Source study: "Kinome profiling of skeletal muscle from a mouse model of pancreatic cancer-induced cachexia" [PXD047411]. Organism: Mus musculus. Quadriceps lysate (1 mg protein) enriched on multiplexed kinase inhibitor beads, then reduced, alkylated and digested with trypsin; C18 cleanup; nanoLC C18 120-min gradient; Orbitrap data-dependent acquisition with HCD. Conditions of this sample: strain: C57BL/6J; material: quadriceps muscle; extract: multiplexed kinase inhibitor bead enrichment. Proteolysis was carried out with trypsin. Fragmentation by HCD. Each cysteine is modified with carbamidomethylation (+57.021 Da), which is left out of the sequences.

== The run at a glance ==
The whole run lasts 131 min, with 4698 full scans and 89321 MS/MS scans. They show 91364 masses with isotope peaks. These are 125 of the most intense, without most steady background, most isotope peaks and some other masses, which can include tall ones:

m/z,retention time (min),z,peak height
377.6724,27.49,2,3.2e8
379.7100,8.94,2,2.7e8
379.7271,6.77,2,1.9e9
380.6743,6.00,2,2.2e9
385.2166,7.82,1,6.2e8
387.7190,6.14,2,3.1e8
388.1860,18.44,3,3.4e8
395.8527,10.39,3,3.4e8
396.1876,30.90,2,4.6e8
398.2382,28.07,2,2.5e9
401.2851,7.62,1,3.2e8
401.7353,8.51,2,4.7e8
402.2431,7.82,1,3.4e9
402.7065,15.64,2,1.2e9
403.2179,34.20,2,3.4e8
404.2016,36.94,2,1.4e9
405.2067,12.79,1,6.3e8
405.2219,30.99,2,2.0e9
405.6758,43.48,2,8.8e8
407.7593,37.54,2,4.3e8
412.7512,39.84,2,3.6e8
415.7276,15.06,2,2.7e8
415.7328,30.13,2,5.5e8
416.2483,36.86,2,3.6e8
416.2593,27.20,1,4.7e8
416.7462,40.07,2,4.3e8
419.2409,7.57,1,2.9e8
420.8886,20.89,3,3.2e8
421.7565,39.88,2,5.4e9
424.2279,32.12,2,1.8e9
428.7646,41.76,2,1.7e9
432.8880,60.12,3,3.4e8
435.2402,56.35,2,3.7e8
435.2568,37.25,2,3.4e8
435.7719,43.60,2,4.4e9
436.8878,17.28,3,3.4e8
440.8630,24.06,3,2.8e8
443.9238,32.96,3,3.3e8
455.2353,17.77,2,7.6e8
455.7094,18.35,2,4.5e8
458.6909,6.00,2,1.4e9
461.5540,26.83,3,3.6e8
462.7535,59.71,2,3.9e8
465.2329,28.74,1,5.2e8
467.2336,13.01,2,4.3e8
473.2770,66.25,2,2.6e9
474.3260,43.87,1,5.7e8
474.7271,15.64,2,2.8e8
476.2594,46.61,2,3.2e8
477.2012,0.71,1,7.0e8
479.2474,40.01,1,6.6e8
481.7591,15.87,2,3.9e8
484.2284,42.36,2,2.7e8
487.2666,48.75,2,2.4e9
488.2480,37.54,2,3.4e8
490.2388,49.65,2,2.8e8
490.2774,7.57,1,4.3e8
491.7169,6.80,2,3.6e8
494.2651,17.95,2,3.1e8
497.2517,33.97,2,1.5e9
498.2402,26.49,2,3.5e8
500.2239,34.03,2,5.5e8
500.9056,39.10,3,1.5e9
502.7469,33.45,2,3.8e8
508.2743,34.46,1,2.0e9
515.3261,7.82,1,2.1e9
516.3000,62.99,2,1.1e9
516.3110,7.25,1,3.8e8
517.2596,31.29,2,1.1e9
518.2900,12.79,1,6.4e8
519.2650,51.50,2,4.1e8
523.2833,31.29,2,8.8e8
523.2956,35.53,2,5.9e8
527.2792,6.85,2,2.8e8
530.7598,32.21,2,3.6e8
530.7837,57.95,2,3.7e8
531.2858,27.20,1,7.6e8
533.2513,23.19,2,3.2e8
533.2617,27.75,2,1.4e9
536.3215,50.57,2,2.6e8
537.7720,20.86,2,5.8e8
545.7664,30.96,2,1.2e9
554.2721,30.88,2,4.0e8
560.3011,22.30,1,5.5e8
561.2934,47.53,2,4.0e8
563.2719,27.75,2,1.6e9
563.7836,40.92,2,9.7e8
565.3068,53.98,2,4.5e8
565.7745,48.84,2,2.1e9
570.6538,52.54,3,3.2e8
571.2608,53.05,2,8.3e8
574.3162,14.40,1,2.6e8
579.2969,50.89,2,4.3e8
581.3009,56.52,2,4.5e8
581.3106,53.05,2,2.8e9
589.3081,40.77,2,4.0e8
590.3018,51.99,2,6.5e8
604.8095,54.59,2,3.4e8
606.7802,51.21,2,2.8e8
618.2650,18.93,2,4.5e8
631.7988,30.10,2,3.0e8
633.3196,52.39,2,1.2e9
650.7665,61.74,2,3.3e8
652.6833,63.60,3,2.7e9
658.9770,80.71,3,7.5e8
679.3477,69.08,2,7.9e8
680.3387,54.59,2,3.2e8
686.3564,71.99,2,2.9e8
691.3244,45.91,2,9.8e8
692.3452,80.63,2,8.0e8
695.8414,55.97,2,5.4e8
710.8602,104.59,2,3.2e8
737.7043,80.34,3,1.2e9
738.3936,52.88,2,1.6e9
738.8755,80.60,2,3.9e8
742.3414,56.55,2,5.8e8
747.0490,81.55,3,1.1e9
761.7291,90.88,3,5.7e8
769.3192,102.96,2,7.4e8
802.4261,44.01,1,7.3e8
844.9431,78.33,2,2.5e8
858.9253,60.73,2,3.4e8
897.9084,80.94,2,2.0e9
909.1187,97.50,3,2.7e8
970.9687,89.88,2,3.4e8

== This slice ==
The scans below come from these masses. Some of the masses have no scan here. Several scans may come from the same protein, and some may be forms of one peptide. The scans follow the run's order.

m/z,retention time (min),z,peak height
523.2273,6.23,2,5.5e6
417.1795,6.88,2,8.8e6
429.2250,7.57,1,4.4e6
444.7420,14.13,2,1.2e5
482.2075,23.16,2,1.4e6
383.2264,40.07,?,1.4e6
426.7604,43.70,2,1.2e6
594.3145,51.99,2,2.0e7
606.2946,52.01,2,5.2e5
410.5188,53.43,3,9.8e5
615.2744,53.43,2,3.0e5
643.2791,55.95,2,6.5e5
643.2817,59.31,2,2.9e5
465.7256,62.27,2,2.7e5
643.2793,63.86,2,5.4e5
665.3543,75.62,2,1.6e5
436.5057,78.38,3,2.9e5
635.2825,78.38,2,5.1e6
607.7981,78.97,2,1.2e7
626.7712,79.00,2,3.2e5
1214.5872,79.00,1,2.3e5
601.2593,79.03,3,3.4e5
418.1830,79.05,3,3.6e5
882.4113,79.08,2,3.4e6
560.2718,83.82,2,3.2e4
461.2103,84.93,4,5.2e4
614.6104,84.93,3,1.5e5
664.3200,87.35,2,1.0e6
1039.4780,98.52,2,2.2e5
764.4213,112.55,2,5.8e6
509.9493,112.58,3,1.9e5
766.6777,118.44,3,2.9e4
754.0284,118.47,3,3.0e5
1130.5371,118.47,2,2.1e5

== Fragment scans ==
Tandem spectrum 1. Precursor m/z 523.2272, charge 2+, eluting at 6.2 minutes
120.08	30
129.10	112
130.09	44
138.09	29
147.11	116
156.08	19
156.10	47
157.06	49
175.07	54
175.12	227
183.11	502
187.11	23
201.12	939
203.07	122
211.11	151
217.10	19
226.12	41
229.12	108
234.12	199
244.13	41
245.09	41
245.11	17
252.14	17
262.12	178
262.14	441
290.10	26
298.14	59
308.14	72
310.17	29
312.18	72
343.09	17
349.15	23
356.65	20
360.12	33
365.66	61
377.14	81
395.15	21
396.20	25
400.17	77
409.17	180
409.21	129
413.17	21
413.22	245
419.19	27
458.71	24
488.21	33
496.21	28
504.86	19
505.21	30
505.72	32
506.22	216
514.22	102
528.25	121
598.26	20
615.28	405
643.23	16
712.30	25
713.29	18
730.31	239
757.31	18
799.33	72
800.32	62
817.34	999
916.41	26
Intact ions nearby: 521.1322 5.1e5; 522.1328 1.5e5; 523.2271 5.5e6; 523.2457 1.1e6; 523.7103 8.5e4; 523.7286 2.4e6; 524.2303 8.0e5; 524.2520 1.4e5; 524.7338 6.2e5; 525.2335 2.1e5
Interpreted peaks:
y1 +R 175.12
y2 +H 312.18
y3 +T 413.22
y4 +D 528.25
y5 +S 615.28
y5(2+) 308.14
y6 +D 730.31
y6(2+) 365.66
y7 +S 817.34
y7(2+) 409.17
y8 +V 916.41
y8(2+) 458.71
b2 +EV 229.12
y3-17 396.20
y6-18 712.30
y6-18(2+) 356.65
y7-18 799.33
y7-17 800.32
y7-18(2+) 400.17
b2-18 211.11
b3-18 298.14
b4-18 413.17
a2 201.12
precursor-18(2+) 514.22
int SD-28 175.07
int VS 187.11
int SD 203.07
int SDS 290.10
Candidates:
1. EVSDSDTHR, probability 99%
Protein: Myomesin 2 (Myom2, Q14BI5)

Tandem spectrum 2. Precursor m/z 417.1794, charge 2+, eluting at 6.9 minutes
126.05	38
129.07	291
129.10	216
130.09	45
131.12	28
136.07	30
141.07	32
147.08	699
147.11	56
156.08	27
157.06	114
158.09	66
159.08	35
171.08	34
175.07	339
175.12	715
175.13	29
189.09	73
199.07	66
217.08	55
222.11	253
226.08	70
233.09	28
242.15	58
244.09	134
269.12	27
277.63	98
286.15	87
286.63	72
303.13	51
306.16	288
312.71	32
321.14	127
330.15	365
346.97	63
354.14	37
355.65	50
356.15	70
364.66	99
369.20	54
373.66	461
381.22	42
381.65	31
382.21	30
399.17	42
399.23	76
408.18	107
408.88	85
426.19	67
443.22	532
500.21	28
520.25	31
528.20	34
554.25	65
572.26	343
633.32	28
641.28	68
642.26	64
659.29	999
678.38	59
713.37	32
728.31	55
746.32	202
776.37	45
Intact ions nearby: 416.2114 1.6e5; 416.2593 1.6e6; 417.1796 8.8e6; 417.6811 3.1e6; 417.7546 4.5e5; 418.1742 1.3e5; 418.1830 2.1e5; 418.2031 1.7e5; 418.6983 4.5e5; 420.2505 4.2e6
Interpreted peaks:
y1 +R 175.12
y2 +M 306.16
y3 +H 443.22
y4 +E 572.26
y4(2+) 286.63
y5 +S 659.29
y5(2+) 330.15
y6 +S 746.32
y6(2+) 373.66
b2 +SS 175.07
b5 +SEH 528.20
y1-17 158.09
y3-17 426.19
y4-18 554.25
y4-18(2+) 277.63
y5-18 641.28
y5-17 642.26
y5-18(2+) 321.14
y6-18 728.31
y6-18(2+) 364.66
b2-18 157.06
b3-18 244.09
a2 147.08
a5 500.21
precursor-18(2+) 408.18
int SE-28 189.09
int SE-18 199.07
int SE 217.08
int SEH 354.14
Candidates:
1. SSSEHMR, probability 99%
Protein: Myomesin 2 (Myom2, Q14BI5)

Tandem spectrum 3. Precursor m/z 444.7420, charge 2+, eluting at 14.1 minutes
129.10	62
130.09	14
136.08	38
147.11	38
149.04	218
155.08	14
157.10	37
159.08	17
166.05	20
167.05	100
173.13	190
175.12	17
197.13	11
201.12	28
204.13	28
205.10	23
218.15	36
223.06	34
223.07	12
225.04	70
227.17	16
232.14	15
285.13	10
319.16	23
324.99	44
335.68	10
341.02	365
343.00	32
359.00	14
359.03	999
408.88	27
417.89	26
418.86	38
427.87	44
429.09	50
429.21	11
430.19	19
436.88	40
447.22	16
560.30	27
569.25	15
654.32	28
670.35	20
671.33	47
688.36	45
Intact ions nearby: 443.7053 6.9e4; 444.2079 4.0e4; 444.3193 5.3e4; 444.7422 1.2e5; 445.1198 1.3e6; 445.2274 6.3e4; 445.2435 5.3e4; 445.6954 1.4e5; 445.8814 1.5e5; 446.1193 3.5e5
Interpreted peaks:
y1 +K 147.11
y2 +G 204.13
y3 +D 319.16
y4 +Q 447.22
y5 +I 560.30
y6 +Q 688.36
b2 +TV 201.12
y1-18 129.10
y1-17 130.09
y4-18 429.21
y4-17 430.19
y6-18 670.35
y6-17 671.33
y6-18(2+) 335.68
a2 173.13
Candidates:
1. TVQIQDGK, probability 98%
Protein: Myomesin 2 (Myom2, Q14BI5)

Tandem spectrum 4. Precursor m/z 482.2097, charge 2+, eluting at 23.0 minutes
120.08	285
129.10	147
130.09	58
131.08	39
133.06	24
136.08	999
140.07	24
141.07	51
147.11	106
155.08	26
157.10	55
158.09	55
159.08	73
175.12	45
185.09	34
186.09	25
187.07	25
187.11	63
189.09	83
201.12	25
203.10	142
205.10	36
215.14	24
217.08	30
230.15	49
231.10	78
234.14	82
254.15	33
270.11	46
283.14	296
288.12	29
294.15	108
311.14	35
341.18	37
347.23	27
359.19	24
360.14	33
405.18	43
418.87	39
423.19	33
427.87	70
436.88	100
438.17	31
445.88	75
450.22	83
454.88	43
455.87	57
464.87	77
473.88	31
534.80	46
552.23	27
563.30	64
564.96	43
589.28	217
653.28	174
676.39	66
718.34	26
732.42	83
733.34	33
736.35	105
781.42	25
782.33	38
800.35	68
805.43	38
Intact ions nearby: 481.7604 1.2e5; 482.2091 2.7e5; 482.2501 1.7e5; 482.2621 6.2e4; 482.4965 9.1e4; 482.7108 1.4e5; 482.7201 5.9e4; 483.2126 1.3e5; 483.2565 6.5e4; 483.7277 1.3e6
Interpreted peaks:
y1 +K 147.11
y2 +M(ox) 294.15
y3 +E 423.19
y4 +E 552.23
y5 +T 653.28
y6 +F 800.35
b2 +YF 311.14
y1-18 129.10
y1-17 130.09
y2-64 230.15
y3-64 359.19
y3-18 405.18
y5-64 589.28
y6-64 736.35
y6-18 782.33
a2 283.14
int TE-28 203.10
int TE 231.10
int TEE 360.14
F immonium 120.08
Y immonium 136.08
Candidates:
1. YFTEEM(ox)K, probability 99%
Protein: Myomesin 2 (Myom2, Q14BI5)
Probable second peptide in the scan: ASELISESK, charge 2, m/z 482.25; its peaks: b2 159.08, y2 234.14, b3 288.12, y4 450.22, y5 563.30, y6 676.39, y7 805.43

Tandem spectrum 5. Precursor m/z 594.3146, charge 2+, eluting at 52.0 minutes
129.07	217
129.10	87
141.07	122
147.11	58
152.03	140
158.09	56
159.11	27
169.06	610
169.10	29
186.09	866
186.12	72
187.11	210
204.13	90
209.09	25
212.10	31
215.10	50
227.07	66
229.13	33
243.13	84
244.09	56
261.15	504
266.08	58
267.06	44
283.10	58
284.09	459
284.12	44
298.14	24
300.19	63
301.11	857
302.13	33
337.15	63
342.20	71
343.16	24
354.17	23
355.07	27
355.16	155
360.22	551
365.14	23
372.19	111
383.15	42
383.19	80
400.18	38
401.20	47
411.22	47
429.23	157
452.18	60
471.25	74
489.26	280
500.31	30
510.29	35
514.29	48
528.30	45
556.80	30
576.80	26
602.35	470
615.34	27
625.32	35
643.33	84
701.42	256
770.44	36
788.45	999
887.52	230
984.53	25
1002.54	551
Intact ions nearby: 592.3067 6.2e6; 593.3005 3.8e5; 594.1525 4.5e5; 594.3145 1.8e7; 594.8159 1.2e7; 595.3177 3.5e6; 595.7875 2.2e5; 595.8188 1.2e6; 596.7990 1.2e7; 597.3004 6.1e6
Interpreted peaks:
y1 +K 147.11
y2 +G 204.13
y3 +G 261.15
y4 +V 360.22
y5 +E 489.26
y6 +L 602.35
y7 +V 701.42
y8 +S 788.45
y9 +V 887.52
y10 +D 1002.54
b2 +GQ 186.09
b3 +D 301.11
b4 +V 400.18
y1-18 129.10
y2-18 186.12
y2-17 187.11
y5-18 471.25
y8-18 770.44
y10-18 984.53
y11-18(2+) 556.80
b2-17 169.06
b3-18 283.10
b3-17 284.09
b4-17 383.15
a2 158.09
a4 372.19
int DV 215.10
int LE 243.13
int QD 244.09
int DVS-18 284.12
int SVL 300.19
int DVS 302.13
int VLE 342.20
int QDV 343.16
int DVSV 401.20
int SVLE 429.23
Candidates:
1. GQDVSVLEVGGK, probability 99%
Protein: Myomesin 2 (Myom2, Q14BI5)

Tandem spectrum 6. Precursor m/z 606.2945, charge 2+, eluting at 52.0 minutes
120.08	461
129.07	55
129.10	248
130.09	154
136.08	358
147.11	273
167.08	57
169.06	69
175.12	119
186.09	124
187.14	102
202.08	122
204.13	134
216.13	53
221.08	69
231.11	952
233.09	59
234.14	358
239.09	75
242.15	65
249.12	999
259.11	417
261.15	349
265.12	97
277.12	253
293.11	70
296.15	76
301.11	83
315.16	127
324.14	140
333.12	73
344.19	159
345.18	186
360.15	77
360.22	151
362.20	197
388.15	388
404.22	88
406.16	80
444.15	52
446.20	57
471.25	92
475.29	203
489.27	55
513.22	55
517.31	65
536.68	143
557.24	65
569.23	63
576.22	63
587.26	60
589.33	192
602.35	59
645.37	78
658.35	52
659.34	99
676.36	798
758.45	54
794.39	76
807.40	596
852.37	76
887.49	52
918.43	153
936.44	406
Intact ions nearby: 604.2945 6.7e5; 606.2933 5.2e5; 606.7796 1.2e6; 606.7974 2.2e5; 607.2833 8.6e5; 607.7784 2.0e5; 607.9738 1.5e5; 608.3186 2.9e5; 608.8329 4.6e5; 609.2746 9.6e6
Interpreted peaks:
y1 +K 147.11
y2 +G 204.13
y3 +G 261.15
y4 +V 360.22
y5 +E(al) 513.22
b2 +GQ 186.09
b3 +D 301.11
b8 852.37
y1-18 129.10
y1-17 130.09
y8-18 794.39
b2-17 169.06
Candidates:
1. GQDVSVLEVGGK + an aluminium ion in place of three protons (+23.958 Da) (site open), probability 40%
2. something unlisted, probability 60%
Protein: Myomesin 2 (Myom2, Q14BI5), if the peptide is right

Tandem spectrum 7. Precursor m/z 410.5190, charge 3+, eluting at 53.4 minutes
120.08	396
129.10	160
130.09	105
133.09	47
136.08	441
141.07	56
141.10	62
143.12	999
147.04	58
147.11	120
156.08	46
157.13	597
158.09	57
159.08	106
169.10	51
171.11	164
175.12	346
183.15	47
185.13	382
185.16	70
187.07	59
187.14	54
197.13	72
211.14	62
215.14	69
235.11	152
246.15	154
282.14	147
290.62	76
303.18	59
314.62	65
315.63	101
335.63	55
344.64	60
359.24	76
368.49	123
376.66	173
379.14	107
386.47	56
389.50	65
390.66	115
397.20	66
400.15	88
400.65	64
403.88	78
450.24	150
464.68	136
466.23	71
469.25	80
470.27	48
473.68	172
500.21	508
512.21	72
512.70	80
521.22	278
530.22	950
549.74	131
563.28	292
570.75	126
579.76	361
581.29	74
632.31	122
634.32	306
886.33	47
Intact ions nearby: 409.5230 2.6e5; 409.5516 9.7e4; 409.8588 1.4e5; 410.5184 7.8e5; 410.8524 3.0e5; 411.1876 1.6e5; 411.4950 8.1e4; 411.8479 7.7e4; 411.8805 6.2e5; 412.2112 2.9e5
Interpreted peaks:
y1 +R 175.12
y2 +Q 303.18
y3 +F 450.24
y7(2+) 473.68
y8(2+) +L 530.22
y9(2+) +V 579.76
b2 +AV 171.11
y1-17 158.09
y5-18 632.31
y7-18(2+) 464.68
y8-18(2+) 521.22
y9-18(2+) 570.75
a2 143.12
F immonium 120.08
Candidates:
1. AVLEEAEFQR + a calcium ion in place of two protons (+37.947 Da) (site open), probability 90%
Protein: Myomesin 2 (Myom2, Q14BI5)

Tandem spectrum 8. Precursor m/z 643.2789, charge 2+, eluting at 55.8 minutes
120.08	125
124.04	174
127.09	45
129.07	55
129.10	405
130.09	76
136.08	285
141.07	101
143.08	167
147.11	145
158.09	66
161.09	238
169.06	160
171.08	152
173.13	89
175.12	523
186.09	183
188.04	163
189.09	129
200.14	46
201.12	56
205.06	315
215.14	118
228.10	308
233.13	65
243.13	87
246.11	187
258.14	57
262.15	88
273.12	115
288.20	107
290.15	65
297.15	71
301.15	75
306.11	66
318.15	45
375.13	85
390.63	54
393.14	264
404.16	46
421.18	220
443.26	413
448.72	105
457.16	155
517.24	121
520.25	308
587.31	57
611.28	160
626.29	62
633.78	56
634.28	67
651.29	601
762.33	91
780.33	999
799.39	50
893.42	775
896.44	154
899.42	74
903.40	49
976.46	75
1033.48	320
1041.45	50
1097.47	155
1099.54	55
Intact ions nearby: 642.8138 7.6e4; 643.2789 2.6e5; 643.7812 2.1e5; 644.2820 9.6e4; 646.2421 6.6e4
Interpreted peaks:
y1 +R 175.12
y2 +D 290.15
y3 +M 421.18
y4 +V 520.25
y5 +M 651.29
y6 +E 780.33
y7 +I 893.42
y9 +GM(ox) 1097.47
b2 +ST 189.09
b3 +G 246.11
b4 +M(ox) 393.14
y1-17 158.09
y2-17 273.12
y3-17 404.16
y6-18 762.33
y8-64 976.46
y9-64 1033.48
b2-18 171.08
b3-18 228.10
b4-18 375.13
a2 161.09
precursor-64(2+) 611.28
precursor-18(2+) 634.28
int GM(ox) 205.06
int IE-28 215.14
int IE 243.13
int TGM(ox) 306.11
int GM(ox)I 318.15
Candidates:
1. STGM(ox)IEMVMDR, probability 99%
Protein: Myomesin 2 (Myom2, Q14BI5)

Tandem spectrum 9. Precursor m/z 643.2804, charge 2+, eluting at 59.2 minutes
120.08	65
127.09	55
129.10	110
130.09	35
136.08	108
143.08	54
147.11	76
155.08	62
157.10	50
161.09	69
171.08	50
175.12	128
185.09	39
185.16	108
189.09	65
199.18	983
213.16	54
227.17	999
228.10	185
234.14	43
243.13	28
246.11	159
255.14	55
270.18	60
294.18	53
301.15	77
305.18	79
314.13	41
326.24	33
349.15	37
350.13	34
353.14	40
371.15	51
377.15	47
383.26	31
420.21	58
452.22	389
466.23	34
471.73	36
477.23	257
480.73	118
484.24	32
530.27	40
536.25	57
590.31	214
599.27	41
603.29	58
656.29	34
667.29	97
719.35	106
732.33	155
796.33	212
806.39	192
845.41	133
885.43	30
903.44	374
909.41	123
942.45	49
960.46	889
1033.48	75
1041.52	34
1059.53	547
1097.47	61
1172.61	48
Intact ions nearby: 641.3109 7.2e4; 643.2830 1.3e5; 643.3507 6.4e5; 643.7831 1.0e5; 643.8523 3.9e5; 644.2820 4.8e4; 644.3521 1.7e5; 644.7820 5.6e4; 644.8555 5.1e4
Same precursor as scan 8, but 3 min later. A modification may sit on another residue here, which would move the fragments between the two sites. The peaks in common include that scan's b2, b3, y1 and y9.
Interpreted peaks:
y1 +R 175.12
y4 +VM(ox)D 536.25
y5 +M 667.29
y6 +E 796.33
y7 +I 909.41
y9 +GM 1097.47
b2 +ST 189.09
b3 +G 246.11
b4 +M 377.15
y5-64 603.29
y6-64 732.33
y7-64 845.41
y9-64 1033.48
b2-18 171.08
b3-18 228.10
a2 161.09
a4 349.15
Candidates:
1. STGMIEMVM(ox)DR, probability 85%
2. something unlisted, probability 15%
Protein: Myomesin 2 (Myom2, Q14BI5)
Probable second peptide in the scan: ILVGPSEIGDASK, charge 2, m/z 643.35; its peaks: y1 147.11, b2 227.17, y2 234.14, y3 305.18, b3 326.24, b4 383.26, y4 420.21, y5 477.23, y6 590.31, y7 719.35, y8 806.39, y9 903.44, y10 960.46, y11 1059.53, y12 1172.61

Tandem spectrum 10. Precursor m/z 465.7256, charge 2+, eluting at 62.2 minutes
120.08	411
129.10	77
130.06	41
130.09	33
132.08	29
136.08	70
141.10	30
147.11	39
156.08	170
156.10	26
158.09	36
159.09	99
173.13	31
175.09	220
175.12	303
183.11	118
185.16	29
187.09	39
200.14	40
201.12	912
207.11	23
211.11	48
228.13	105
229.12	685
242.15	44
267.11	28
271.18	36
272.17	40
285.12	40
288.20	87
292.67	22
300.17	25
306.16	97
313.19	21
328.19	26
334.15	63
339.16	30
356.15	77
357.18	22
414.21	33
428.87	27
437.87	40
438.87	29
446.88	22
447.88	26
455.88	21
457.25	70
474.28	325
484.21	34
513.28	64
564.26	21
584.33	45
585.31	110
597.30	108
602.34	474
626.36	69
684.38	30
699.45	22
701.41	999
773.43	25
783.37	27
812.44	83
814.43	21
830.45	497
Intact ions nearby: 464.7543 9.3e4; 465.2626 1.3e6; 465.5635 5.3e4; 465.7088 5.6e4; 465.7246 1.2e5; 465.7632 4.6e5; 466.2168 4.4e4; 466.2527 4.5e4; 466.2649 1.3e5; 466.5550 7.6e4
Interpreted peaks:
y1 +H 156.08
y2 +E 285.12
y3 +A 356.15
y4 +Q 484.21
y5 +L 597.30
y6 +W 783.37
b2 +FW 334.15
y2-18 267.11
a2 306.16
F immonium 120.08
W immonium 159.09
Candidates:
1. FWLQAEH, probability 90%
Protein: Myomesin 2 (Myom2, Q14BI5)

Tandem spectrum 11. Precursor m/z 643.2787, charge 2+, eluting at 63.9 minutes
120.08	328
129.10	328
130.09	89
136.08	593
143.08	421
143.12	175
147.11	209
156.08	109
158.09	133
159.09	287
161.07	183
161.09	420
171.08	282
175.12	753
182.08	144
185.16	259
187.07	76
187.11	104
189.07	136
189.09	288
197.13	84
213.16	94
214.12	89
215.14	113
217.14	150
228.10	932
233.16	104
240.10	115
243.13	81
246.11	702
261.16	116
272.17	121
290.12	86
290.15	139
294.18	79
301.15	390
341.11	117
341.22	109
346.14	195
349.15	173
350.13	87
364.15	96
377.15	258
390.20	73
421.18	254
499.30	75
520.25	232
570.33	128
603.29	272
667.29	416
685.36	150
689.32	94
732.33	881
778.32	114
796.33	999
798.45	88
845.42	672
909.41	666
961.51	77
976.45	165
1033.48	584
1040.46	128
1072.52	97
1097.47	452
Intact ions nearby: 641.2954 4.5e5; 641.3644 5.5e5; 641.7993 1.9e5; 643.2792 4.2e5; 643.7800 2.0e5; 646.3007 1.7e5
Same precursor as scan 8, but 8 min later. A modification may sit on another residue here, which would move the fragments between the two sites. Recurring here: scan 8's b2, b3, y1, y2, y3, y4 and y9.
Interpreted peaks:
y1 +R 175.12
y2 +D 290.15
y3 +M 421.18
y4 +V 520.25
y5 +M(ox) 667.29
y6 +E 796.33
y7 +I 909.41
y8 +M 1040.46
y9 +G 1097.47
b2 +ST 189.09
b3 +G 246.11
b4 +M 377.15
y1-17 158.09
y5-64 603.29
y6-64 732.33
y6-18 778.32
y7-64 845.42
y8-64 976.45
y9-64 1033.48
b2-18 171.08
b3-18 228.10
a2 161.09
a4 349.15
int GM-28 161.07
int GM 189.07
int IE-28 215.14
int IE 243.13
int TGM 290.12
Candidates:
1. STGMIEM(ox)VMDR, probability 99%
Protein: Myomesin 2 (Myom2, Q14BI5)

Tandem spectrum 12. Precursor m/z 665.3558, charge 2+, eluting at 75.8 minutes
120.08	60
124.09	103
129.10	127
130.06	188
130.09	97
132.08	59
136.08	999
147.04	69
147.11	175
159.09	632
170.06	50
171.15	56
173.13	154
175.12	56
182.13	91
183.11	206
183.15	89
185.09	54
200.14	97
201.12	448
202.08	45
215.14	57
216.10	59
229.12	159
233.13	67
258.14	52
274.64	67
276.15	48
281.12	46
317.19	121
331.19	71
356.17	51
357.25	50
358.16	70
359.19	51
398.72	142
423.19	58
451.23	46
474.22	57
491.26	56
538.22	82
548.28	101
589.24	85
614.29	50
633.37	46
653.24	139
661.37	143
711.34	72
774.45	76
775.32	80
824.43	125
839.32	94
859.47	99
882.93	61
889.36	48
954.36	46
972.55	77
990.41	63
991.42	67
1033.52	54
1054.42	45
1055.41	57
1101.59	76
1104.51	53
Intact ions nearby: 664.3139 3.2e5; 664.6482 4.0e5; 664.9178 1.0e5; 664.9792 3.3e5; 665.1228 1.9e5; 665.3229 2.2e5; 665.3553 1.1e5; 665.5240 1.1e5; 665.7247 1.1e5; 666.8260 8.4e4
Interpreted peaks:
y1 +K 147.11
y7 859.47
y8 +L 972.55
y9 +E 1101.59
b2 +DI 229.12
b3 +E 358.16
y1-18 129.10
y1-17 130.09
a2 201.12
F immonium 120.08
Candidates:
1. DIELSEHFLVK, probability 65%
2. something unlisted, probability 35%
Protein: Myomesin 2 (Myom2, Q14BI5), if the peptide is right

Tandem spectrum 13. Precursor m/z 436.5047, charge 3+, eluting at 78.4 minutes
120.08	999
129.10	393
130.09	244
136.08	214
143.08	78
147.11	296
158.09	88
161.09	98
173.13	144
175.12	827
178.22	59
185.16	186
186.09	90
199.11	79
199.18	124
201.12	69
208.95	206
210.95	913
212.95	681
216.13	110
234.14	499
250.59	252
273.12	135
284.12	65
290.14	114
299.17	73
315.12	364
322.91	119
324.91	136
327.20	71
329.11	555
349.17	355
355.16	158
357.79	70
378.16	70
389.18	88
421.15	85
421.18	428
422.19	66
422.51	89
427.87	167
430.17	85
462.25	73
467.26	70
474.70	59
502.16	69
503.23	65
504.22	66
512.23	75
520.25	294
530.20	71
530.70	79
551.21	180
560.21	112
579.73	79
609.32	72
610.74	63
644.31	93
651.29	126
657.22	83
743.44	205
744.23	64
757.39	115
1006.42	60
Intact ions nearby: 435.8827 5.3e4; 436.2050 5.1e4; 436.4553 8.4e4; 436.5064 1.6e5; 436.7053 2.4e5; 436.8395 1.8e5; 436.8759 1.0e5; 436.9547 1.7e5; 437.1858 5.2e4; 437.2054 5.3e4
Against scan 8, this peptide measures about 21.95 Da heavier. The peaks in common include that scan's y1, y2, y3, y4 and y5.
Interpreted peaks:
y1 +R 175.12
y2 +D 290.14
y3 +M 421.18
y4 +V 520.25
y5 +M 651.29
y9(2+) 560.21
y10(2+) +T 610.74
b6 657.22
y1-17 158.09
y2-17 273.12
y4-17 503.23
y9-18(2+) 551.21
a2 161.09
Candidates:
1. STGMIEMVMDR + a calcium ion in place of two protons (+37.947 Da) (site open), probability 90%
Protein: Myomesin 2 (Myom2, Q14BI5)

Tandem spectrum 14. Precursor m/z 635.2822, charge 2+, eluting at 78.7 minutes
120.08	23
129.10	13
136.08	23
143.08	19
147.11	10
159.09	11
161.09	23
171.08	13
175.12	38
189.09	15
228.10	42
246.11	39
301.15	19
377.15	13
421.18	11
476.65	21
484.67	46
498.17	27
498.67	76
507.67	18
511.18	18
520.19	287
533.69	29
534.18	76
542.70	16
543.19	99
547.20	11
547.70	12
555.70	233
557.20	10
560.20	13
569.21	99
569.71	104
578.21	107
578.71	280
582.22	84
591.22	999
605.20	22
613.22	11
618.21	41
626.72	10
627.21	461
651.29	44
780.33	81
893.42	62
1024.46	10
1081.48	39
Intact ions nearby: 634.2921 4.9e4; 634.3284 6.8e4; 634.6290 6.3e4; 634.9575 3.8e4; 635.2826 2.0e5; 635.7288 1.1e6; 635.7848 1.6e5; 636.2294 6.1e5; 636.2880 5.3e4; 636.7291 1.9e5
Against scan 11, this peptide measures about 15.99 Da lighter. The peaks in common include that scan's b2, b3, b4, y1 and y3. Moved by the same mass: scan 11's y5 to 651.29, y6 to 780.33, y7 to 893.42, y8 to 1024.46, y9 to 1081.48.
Interpreted peaks:
y1 +R 175.12
y3 +MD 421.18
y5 +MV 651.29
y6 +E 780.33
y7 +I 893.42
y8 +M 1024.46
y9 +G 1081.48
b2 +ST 189.09
b3 +G 246.11
b4 +M 377.15
b2-18 171.08
b3-18 228.10
a2 161.09
Candidates:
1. STGMIEMVMDR, probability 90%
Protein: Myomesin 2 (Myom2, Q14BI5)

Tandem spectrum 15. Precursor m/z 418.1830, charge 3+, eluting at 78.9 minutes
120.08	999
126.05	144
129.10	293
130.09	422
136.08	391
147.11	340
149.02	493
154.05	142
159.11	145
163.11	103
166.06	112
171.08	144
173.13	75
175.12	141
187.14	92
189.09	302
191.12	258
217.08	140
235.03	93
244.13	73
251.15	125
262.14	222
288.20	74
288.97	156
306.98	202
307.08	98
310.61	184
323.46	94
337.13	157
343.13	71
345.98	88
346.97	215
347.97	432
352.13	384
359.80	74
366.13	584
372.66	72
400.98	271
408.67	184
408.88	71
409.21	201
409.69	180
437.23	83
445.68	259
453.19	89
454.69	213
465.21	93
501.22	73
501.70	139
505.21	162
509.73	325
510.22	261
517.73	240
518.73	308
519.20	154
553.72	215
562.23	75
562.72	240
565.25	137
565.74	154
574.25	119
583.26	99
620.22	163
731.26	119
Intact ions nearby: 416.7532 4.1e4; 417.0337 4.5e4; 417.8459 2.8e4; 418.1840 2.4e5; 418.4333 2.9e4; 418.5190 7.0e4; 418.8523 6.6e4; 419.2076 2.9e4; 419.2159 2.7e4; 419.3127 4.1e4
Interpreted peaks:
y1 +K 147.11
y2 +D 262.14
y3 +F 409.21
y8(2+) 518.73
y9(2+) +E 583.26
b2 +SE 217.08
b6 731.26
y1-18 129.10
y1-17 130.09
y2-18 244.13
y7-18(2+) 453.19
y8-18(2+) 509.73
y8-17(2+) 510.22
y9-18(2+) 574.25
a2 189.09
F immonium 120.08
Y immonium 136.08
Candidates:
1. SELAYEIFDK plus a calcium ion in place of two protons (+37.947 Da), site not determined, probability 90%
Protein: Myomesin 2 (Myom2, Q14BI5)

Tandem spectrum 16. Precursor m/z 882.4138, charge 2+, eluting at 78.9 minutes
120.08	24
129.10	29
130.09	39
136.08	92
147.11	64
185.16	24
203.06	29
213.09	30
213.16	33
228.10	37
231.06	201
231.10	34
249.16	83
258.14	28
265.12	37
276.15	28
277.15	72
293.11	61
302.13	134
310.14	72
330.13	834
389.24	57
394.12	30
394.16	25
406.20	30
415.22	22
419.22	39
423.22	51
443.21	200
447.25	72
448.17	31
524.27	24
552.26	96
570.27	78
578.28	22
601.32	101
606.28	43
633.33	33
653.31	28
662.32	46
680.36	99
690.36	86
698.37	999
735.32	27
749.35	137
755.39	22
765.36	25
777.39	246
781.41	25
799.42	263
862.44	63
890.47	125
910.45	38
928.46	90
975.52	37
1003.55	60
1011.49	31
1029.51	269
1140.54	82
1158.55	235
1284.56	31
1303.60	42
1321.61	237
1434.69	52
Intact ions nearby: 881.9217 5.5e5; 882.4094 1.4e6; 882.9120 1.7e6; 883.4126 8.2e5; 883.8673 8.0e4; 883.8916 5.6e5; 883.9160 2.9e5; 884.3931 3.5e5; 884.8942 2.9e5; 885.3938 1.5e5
Interpreted peaks:
y1 +K 147.11
y2 +E 276.15
y3 +L 389.24
y5 +PD 601.32
y6 +P 698.37
y7 +T 799.42
y8 +E 928.46
y9 +T 1029.51
y10 +E 1158.55
y11 +Y 1321.61
y12 +L 1434.69
b2 +DD 231.06
b3 +V 330.13
b4 +L 443.21
b6 +YE 735.32
y1-18 129.10
y1-17 130.09
y2-18 258.14
y6-18 680.36
y7-18 781.41
y8-18 910.45
y9-18 1011.49
y10-18 1140.54
y11-18 1303.60
a2 203.06
a3 302.13
a4 415.22
int VL-28 185.16
int PD 213.09
int VL 213.16
int ET 231.10
int LY-28 249.16
int YE-28 265.12
int LY 277.15
int YE 293.11
int PPD 310.14
int YET 394.16
int LYE 406.20
int PPDL 423.22
int PPDLE 552.26
Y immonium 136.08
Candidates:
1. DDVLYETETPPDLEK, probability 99%
Protein: Myomesin 2 (Myom2, Q14BI5)

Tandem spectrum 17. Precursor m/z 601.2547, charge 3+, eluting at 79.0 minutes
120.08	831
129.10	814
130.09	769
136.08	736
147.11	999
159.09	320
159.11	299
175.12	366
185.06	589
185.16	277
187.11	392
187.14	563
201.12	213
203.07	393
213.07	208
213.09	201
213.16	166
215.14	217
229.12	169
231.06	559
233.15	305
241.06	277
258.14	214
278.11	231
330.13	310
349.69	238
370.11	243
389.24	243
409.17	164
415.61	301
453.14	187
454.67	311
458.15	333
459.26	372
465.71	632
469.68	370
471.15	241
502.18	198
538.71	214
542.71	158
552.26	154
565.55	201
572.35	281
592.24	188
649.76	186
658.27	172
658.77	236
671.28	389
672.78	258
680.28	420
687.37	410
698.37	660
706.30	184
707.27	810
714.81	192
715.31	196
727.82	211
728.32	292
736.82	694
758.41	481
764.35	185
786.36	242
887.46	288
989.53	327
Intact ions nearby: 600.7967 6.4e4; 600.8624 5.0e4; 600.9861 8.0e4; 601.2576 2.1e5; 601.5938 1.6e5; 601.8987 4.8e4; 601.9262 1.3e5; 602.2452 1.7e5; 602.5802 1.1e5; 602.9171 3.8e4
Interpreted peaks:
y1 +K 147.11
y3 +LE 389.24
y6 +PPD 698.37
y6(2+) 349.69
y11(2+) 680.28
y12(2+) +L 736.82
y13(2+) +V 786.36
b2 +DD 231.06
b3 +V 330.13
y1-18 129.10
y1-17 130.09
y2-18 258.14
y11-18(2+) 671.28
y12-18(2+) 727.82
a2 203.07
int PPDLE 552.26
Y immonium 136.08
y12-18(2+) isotope 728.32
Candidates:
1. DDVLYETETPPDLEK with a calcium ion in place of two protons (+37.947 Da) (unlocalised), probability 40%
2. something unlisted, probability 60%
Protein: Myomesin 2 (Myom2, Q14BI5), if the peptide is right

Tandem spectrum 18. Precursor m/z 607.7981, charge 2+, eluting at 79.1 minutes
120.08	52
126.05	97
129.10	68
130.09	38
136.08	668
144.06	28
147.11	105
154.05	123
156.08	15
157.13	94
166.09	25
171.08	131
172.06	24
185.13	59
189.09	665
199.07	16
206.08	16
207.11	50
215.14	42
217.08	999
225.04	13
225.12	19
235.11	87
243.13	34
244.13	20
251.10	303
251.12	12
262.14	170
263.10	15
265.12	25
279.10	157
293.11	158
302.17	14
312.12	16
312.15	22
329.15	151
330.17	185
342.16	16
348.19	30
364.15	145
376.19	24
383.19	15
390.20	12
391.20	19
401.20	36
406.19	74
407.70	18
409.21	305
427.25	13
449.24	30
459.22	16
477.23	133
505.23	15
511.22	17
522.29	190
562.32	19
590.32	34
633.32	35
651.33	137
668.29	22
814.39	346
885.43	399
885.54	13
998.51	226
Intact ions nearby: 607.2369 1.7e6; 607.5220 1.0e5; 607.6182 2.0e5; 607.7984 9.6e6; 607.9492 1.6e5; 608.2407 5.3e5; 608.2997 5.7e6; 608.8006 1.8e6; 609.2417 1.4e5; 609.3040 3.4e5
Against scan 15, this peptide measures about 37.95 Da lighter. Recurring here: that scan's b2, y1, y2 and y3.
Interpreted peaks:
y1 +K 147.11
y2 +D 262.14
y3 +F 409.21
y4 +I 522.29
y5 +E 651.33
y6 +Y 814.39
y6(2+) 407.70
y7 +A 885.43
y8 +L 998.51
b2 +SE 217.08
b3 +L 330.17
b4 +A 401.20
y1-18 129.10
y1-17 130.09
y2-18 244.13
y3-18 391.20
y5-18 633.32
b2-18 199.07
b3-18 312.15
b4-18 383.19
a2 189.09
a3 302.17
int LA-28 157.13
int LA 185.13
int AY-28 207.11
int EL-28 215.14
int EL-18 225.12
int AY 235.11
int EL 243.13
int FD 263.10
int YE-28 265.12
int YE 293.11
int LAY 348.19
int AYE 364.15
int IFD 376.19
int EIF 390.20
int YEI 406.19
int ELAY 477.23
int EIFD 505.23
F immonium 120.08
Y immonium 136.08
Candidates:
1. SELAYEIFDK, probability 99%
Protein: Myomesin 2 (Myom2, Q14BI5)

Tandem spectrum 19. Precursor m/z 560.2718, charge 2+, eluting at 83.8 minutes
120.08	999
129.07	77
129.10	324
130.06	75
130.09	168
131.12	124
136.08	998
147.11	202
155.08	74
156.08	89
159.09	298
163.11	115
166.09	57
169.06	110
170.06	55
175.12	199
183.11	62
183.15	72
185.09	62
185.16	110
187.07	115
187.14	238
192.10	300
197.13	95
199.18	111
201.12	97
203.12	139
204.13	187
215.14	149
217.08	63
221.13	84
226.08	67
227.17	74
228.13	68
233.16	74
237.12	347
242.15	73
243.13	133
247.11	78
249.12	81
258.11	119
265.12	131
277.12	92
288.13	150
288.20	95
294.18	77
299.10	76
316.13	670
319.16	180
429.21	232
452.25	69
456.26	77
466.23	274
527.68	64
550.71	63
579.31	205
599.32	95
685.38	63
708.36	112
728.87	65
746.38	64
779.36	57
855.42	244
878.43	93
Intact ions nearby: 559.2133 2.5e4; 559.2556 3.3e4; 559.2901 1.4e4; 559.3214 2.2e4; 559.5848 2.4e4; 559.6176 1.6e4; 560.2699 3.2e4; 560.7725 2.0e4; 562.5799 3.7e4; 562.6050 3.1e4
Interpreted peaks:
y1 +K 147.11
y2 +G 204.13
y3 +D 319.16
y4 +F 466.23
y5 +I 579.31
y6 +E 708.36
y7 +F 855.42
b2 +YT 265.12
y1-18 129.10
y1-17 130.09
b2-18 247.11
a2 237.12
int EI-28 215.14
int TF-28 221.13
int EI 243.13
int TF 249.12
int FE 277.12
F immonium 120.08
Y immonium 136.08
Candidates:
1. YTFEIFDGK, probability 99%
Protein: Myomesin 2 (Myom2, Q14BI5)

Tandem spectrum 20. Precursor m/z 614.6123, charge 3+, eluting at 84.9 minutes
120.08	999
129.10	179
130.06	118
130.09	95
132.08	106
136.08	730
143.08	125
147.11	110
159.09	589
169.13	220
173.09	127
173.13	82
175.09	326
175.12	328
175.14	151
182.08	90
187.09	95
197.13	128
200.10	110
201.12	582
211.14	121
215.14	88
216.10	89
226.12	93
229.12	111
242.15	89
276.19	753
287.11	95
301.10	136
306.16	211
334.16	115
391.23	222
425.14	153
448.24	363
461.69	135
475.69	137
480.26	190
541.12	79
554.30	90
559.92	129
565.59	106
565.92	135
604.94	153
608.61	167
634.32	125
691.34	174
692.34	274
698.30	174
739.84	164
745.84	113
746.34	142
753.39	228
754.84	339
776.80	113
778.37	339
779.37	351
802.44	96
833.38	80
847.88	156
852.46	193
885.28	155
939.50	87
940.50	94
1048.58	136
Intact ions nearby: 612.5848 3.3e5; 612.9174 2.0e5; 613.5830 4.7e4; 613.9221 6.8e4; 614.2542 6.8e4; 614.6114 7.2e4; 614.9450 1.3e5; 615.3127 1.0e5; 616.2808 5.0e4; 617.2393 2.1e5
Interpreted peaks:
y1 +R 175.12
y4 +ASF 480.26
y6 +PD 692.34
y7 +S 779.37
y12(2+) 698.30
y13(2+) +L 754.84
y14(2+) +W 847.88
y14(3+) 565.59
b2 +FW 334.16
b7(2+) 475.69
y13-18(2+) 745.84
y13-17(2+) 746.34
a2 306.16
precursor-18(3+) 608.61
F immonium 120.08
W immonium 159.09
y14(3+) isotope 565.92
Candidates:
1. FWLQAEHLSPDASFR with a calcium ion in place of two protons (+37.947 Da); the site is not settled, probability 90%
Protein: Myomesin 2 (Myom2, Q14BI5)

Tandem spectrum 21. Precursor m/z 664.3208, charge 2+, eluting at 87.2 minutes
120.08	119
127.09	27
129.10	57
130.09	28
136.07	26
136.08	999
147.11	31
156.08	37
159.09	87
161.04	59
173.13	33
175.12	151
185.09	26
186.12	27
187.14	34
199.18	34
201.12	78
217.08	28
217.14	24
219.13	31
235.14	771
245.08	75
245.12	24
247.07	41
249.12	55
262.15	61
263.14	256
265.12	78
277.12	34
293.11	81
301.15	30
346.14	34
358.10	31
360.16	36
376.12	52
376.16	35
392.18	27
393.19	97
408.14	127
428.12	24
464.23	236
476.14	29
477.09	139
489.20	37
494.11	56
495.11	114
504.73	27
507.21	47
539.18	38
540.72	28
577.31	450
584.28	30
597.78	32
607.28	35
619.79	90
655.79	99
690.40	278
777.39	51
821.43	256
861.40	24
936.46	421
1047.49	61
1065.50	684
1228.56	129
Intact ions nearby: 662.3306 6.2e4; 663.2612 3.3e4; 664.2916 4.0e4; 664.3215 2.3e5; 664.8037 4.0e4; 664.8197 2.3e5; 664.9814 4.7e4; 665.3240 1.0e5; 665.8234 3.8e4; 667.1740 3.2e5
Interpreted peaks:
y1 +R 175.12
y2 +S 262.15
y3 +M 393.19
y4 +A 464.23
y5 +L 577.31
y6 +I 690.40
y7 +M 821.43
y8 +D 936.46
y9 +E 1065.50
y10 +Y 1228.56
b2 +VY 263.14
b3 +E 392.18
b4 +D 507.21
y2-17 245.12
y3-17 376.16
y9-18 1047.49
b4-18 489.20
a2 235.14
int ED-28 217.08
int ED 245.08
int DM 247.07
int YE-28 265.12
int YE 293.11
int EDM-18 358.10
int DMI 360.16
int EDM 376.12
int YED 408.14
int YEDM 539.18
Y immonium 136.08
Candidates:
1. VYEDMILAMSR, probability 99%
Protein: Myomesin 2 (Myom2, Q14BI5)

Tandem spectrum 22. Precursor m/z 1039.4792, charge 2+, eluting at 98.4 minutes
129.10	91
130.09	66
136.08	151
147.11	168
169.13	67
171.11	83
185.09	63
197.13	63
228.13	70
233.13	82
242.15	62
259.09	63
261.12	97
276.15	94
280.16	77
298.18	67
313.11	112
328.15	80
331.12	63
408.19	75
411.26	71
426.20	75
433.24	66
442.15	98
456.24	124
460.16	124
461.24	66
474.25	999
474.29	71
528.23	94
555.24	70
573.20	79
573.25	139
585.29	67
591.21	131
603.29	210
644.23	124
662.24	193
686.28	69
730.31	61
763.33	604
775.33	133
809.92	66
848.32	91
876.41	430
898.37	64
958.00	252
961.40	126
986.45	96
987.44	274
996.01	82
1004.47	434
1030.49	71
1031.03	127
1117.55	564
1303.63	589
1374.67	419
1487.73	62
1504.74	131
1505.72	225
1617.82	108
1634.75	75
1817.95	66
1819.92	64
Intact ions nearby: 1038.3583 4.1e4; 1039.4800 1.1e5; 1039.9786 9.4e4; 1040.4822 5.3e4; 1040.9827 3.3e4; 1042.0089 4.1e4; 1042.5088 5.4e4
Interpreted peaks:
y1 +K 147.11
y2 +E 276.15
y4 +PT 474.25
y5 +E 603.29
y6 +C 763.33
y7 +I 876.41
y8 +Q 1004.47
y9 +L 1117.55
y10 +W 1303.63
y11 +A 1374.67
y13 +EM 1634.75
b2 +IG 171.11
b3 +G 228.13
b6 +SEE 573.25
b8 +MA 775.33
b9 +W 961.40
y1-18 129.10
y1-17 130.09
y4-18 456.24
y5-18 585.29
y8-18 986.45
y8-17 987.44
b5-18 426.20
b6-18 555.24
b7-18 686.28
int LQ 242.15
int EE 259.09
int EPT 328.15
int GGSE 331.12
Candidates:
1. IGGSEEMAWLQICEPTEK, probability 99%
Protein: Myomesin 2 (Myom2, Q14BI5)

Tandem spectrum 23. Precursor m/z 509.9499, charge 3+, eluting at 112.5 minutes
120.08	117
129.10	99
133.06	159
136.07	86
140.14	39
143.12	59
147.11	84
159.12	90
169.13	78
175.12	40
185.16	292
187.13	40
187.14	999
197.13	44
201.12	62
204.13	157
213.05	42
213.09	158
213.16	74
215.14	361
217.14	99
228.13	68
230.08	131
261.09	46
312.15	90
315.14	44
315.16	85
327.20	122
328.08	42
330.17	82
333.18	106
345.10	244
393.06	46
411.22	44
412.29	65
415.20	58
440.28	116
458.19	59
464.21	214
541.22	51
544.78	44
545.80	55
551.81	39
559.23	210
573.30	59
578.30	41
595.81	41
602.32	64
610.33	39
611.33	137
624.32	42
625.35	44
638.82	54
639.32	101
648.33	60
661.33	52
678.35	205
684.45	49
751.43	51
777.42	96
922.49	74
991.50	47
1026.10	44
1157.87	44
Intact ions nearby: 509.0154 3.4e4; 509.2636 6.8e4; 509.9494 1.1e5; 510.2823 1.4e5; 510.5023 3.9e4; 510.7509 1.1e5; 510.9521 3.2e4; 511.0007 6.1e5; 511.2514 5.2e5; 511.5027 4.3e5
Interpreted peaks:
y1 +K 147.11
y2 +G 204.13
y3 +E 333.18
y4 +M 464.21
y6 +TI 678.35
y7 +V 777.42
y9 +DV 991.50
y10(2+) +P 544.78
b2 +VI 213.16
b4 +GG 327.20
b5 +L 440.28
b8 +PDV 751.43
y1-18 129.10
y3-18 315.16
a2 185.16
a5 412.29
int IGG 228.13
int PDV 312.15
int PDVV 411.22
int PDVVTI 625.35
Candidates:
1. VIGGLPDVVTIMEGK, probability 99%
Protein: Myomesin 2 (Myom2, Q14BI5)

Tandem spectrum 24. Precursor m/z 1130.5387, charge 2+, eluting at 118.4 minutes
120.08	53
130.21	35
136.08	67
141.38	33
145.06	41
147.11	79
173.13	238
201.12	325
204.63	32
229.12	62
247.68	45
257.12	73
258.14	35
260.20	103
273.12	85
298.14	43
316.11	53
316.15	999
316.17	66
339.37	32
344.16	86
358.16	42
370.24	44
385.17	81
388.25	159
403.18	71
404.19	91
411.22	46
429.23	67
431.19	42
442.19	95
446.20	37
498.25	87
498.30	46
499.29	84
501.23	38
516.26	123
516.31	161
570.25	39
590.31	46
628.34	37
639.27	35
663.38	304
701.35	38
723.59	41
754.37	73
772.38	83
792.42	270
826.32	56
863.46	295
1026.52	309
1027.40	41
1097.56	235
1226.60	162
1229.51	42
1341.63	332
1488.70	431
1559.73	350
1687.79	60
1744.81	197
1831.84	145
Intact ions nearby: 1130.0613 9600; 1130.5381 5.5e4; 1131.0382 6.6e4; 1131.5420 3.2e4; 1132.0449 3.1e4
Interpreted peaks:
y1 +K 147.11
y2 +L 260.20
y3 +Q 388.25
y4 +Q 516.31
y5 +F 663.38
y6 +E 792.42
y7 +A 863.46
y8 +Y 1026.52
y9 +A 1097.56
y10 +E 1226.60
y11 +D 1341.63
y12 +F 1488.70
y13 +A 1559.73
y14 +Q 1687.79
y15 +G 1744.81
y16 +S 1831.84
b2 +SL 201.12
b3 +D 316.15
b4 +L 429.23
b5 +S 516.26
b7 +GQ 701.35
b8 +A 772.38
y3-18 370.24
y4-18 498.30
y4-17 499.29
b3-18 298.14
b4-18 411.22
b5-18 498.25
b8-18 754.37
a2 173.13
int SG 145.06
int LD 229.12
int QQ 257.12
int LSG 258.14
int SGQ 273.12
int DEA 316.11
int SGQA 344.16
int FQQ 404.19
F immonium 120.08
Y immonium 136.08
Candidates:
1. SLDLSGQAFDEAYAEFQQLK, probability 99%
Protein: Myomesin 2 (Myom2, Q14BI5)

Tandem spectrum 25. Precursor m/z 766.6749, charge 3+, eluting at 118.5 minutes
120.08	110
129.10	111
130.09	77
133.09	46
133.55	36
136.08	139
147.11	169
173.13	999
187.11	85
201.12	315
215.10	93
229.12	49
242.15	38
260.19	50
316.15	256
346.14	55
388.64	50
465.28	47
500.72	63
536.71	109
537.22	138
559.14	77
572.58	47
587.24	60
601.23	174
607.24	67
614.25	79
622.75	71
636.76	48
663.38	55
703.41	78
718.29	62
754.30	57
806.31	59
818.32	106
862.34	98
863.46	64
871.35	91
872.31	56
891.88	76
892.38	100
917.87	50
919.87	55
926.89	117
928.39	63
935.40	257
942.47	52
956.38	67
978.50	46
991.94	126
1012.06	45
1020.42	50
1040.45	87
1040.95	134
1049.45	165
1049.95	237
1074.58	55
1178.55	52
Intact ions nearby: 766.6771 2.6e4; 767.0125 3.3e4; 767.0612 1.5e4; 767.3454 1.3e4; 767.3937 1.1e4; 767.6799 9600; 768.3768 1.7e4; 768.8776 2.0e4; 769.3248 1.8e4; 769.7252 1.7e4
Interpreted peaks:
y1 +K 147.11
y2 +L 260.19
y5 +FQQ 663.38
y7 +AE 863.46
y15(2+) 891.88
y16(2+) +S 935.40
y17(2+) +L 991.94
y18(2+) +D 1049.45
b2 +SL 201.12
b3 +D 316.15
y1-18 129.10
y1-17 130.09
y16-17(2+) 926.89
y18-18(2+) 1040.45
y18-17(2+) 1040.95
a2 173.13
int LD 229.12
int QL 242.15
F immonium 120.08
Y immonium 136.08
y15(2+) isotope 892.38
y18(2+) isotope 1049.95
Candidates:
1. SLDLSGQAFDEAYAEFQQLK with a calcium ion in place of two protons (+37.947 Da); the site is not settled, probability 40%
2. something unlisted, probability 60%
Protein: Myomesin 2 (Myom2, Q14BI5), if the peptide is right

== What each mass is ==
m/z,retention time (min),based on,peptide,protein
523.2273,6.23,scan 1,EVSDSDTHR,Myom2
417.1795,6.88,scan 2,SSSEHMR,Myom2
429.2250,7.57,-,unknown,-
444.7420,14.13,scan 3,TVQIQDGK,Myom2
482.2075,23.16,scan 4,YFTEEM(ox)K,Myom2
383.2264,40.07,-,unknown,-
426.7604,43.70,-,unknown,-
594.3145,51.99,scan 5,GQDVSVLEVGGK,Myom2
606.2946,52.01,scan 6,"GQDVSVLEVGGK and an aluminium ion in place of three protons (+23.958 Da), position not fixed by the fragments (only a guess)","Myom2, if the peptide is right"
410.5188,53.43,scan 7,"AVLEEAEFQR and a calcium ion in place of two protons (+37.947 Da), position not fixed by the fragments",Myom2
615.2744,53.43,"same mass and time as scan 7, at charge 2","AVLEEAEFQR plus a calcium ion in place of two protons (+37.947 Da), site not determined",Myom2
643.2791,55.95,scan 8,STGM(ox)IEMVMDR,Myom2
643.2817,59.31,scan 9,STGMIEMVM(ox)DR,Myom2
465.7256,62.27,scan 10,FWLQAEH,Myom2
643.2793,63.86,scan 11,STGMIEM(ox)VMDR,Myom2
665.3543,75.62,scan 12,DIELSEHFLVK (uncertain),"Myom2, if the peptide is right"
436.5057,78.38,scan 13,"STGMIEMVMDR, carrying a calcium ion in place of two protons (+37.947 Da) at an undetermined site",Myom2
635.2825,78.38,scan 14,STGMIEMVMDR,Myom2
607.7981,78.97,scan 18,SELAYEIFDK,Myom2
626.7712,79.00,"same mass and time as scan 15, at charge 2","SELAYEIFDK, carrying a calcium ion in place of two protons (+37.947 Da) at an undetermined site",Myom2
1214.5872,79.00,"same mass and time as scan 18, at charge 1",SELAYEIFDK,Myom2
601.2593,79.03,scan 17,"DDVLYETETPPDLEK, carrying a calcium ion in place of two protons (+37.947 Da) at an undetermined site (only a guess)","Myom2, if the peptide is right"
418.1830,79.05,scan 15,"SELAYEIFDK plus a calcium ion in place of two protons (+37.947 Da), site not determined",Myom2
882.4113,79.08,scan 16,DDVLYETETPPDLEK,Myom2
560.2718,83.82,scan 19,YTFEIFDGK,Myom2
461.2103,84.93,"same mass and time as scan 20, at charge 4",FWLQAEHLSPDASFR with a calcium ion in place of two protons (+37.947 Da); the site is not settled,Myom2
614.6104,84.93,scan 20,"FWLQAEHLSPDASFR, carrying a calcium ion in place of two protons (+37.947 Da) at an undetermined site",Myom2
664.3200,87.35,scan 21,VYEDMILAMSR,Myom2
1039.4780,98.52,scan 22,IGGSEEMAWLQICEPTEK,Myom2
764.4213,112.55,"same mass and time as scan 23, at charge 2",VIGGLPDVVTIMEGK,Myom2
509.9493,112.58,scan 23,VIGGLPDVVTIMEGK,Myom2
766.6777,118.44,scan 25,"SLDLSGQAFDEAYAEFQQLK, carrying a calcium ion in place of two protons (+37.947 Da) at an undetermined site (only a guess)","Myom2, if the peptide is right"
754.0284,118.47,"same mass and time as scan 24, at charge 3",SLDLSGQAFDEAYAEFQQLK,Myom2
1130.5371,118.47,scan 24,SLDLSGQAFDEAYAEFQQLK,Myom2

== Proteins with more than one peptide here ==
- Scans 1, 2, 3, 4, 5, 7, 8, 9, 10, 11, 13, 14, 15, 16, 18, 19, 20, 21, 22, 23 and 24: 16 peptides of Myomesin 2 (Myom2, Q14BI5). These scans cover residues 1020-1029, 1034-1048, 1055-1063, 1069-1079, 1089-1096, 1112-1121, 1166-1180, 1207-1229, 1255-1261, 1272-1296, 1301-1309, 1315-1334 and 1346-1360 of its 1463 residues. Scans 6, 12, 17 and 25 may belong here too.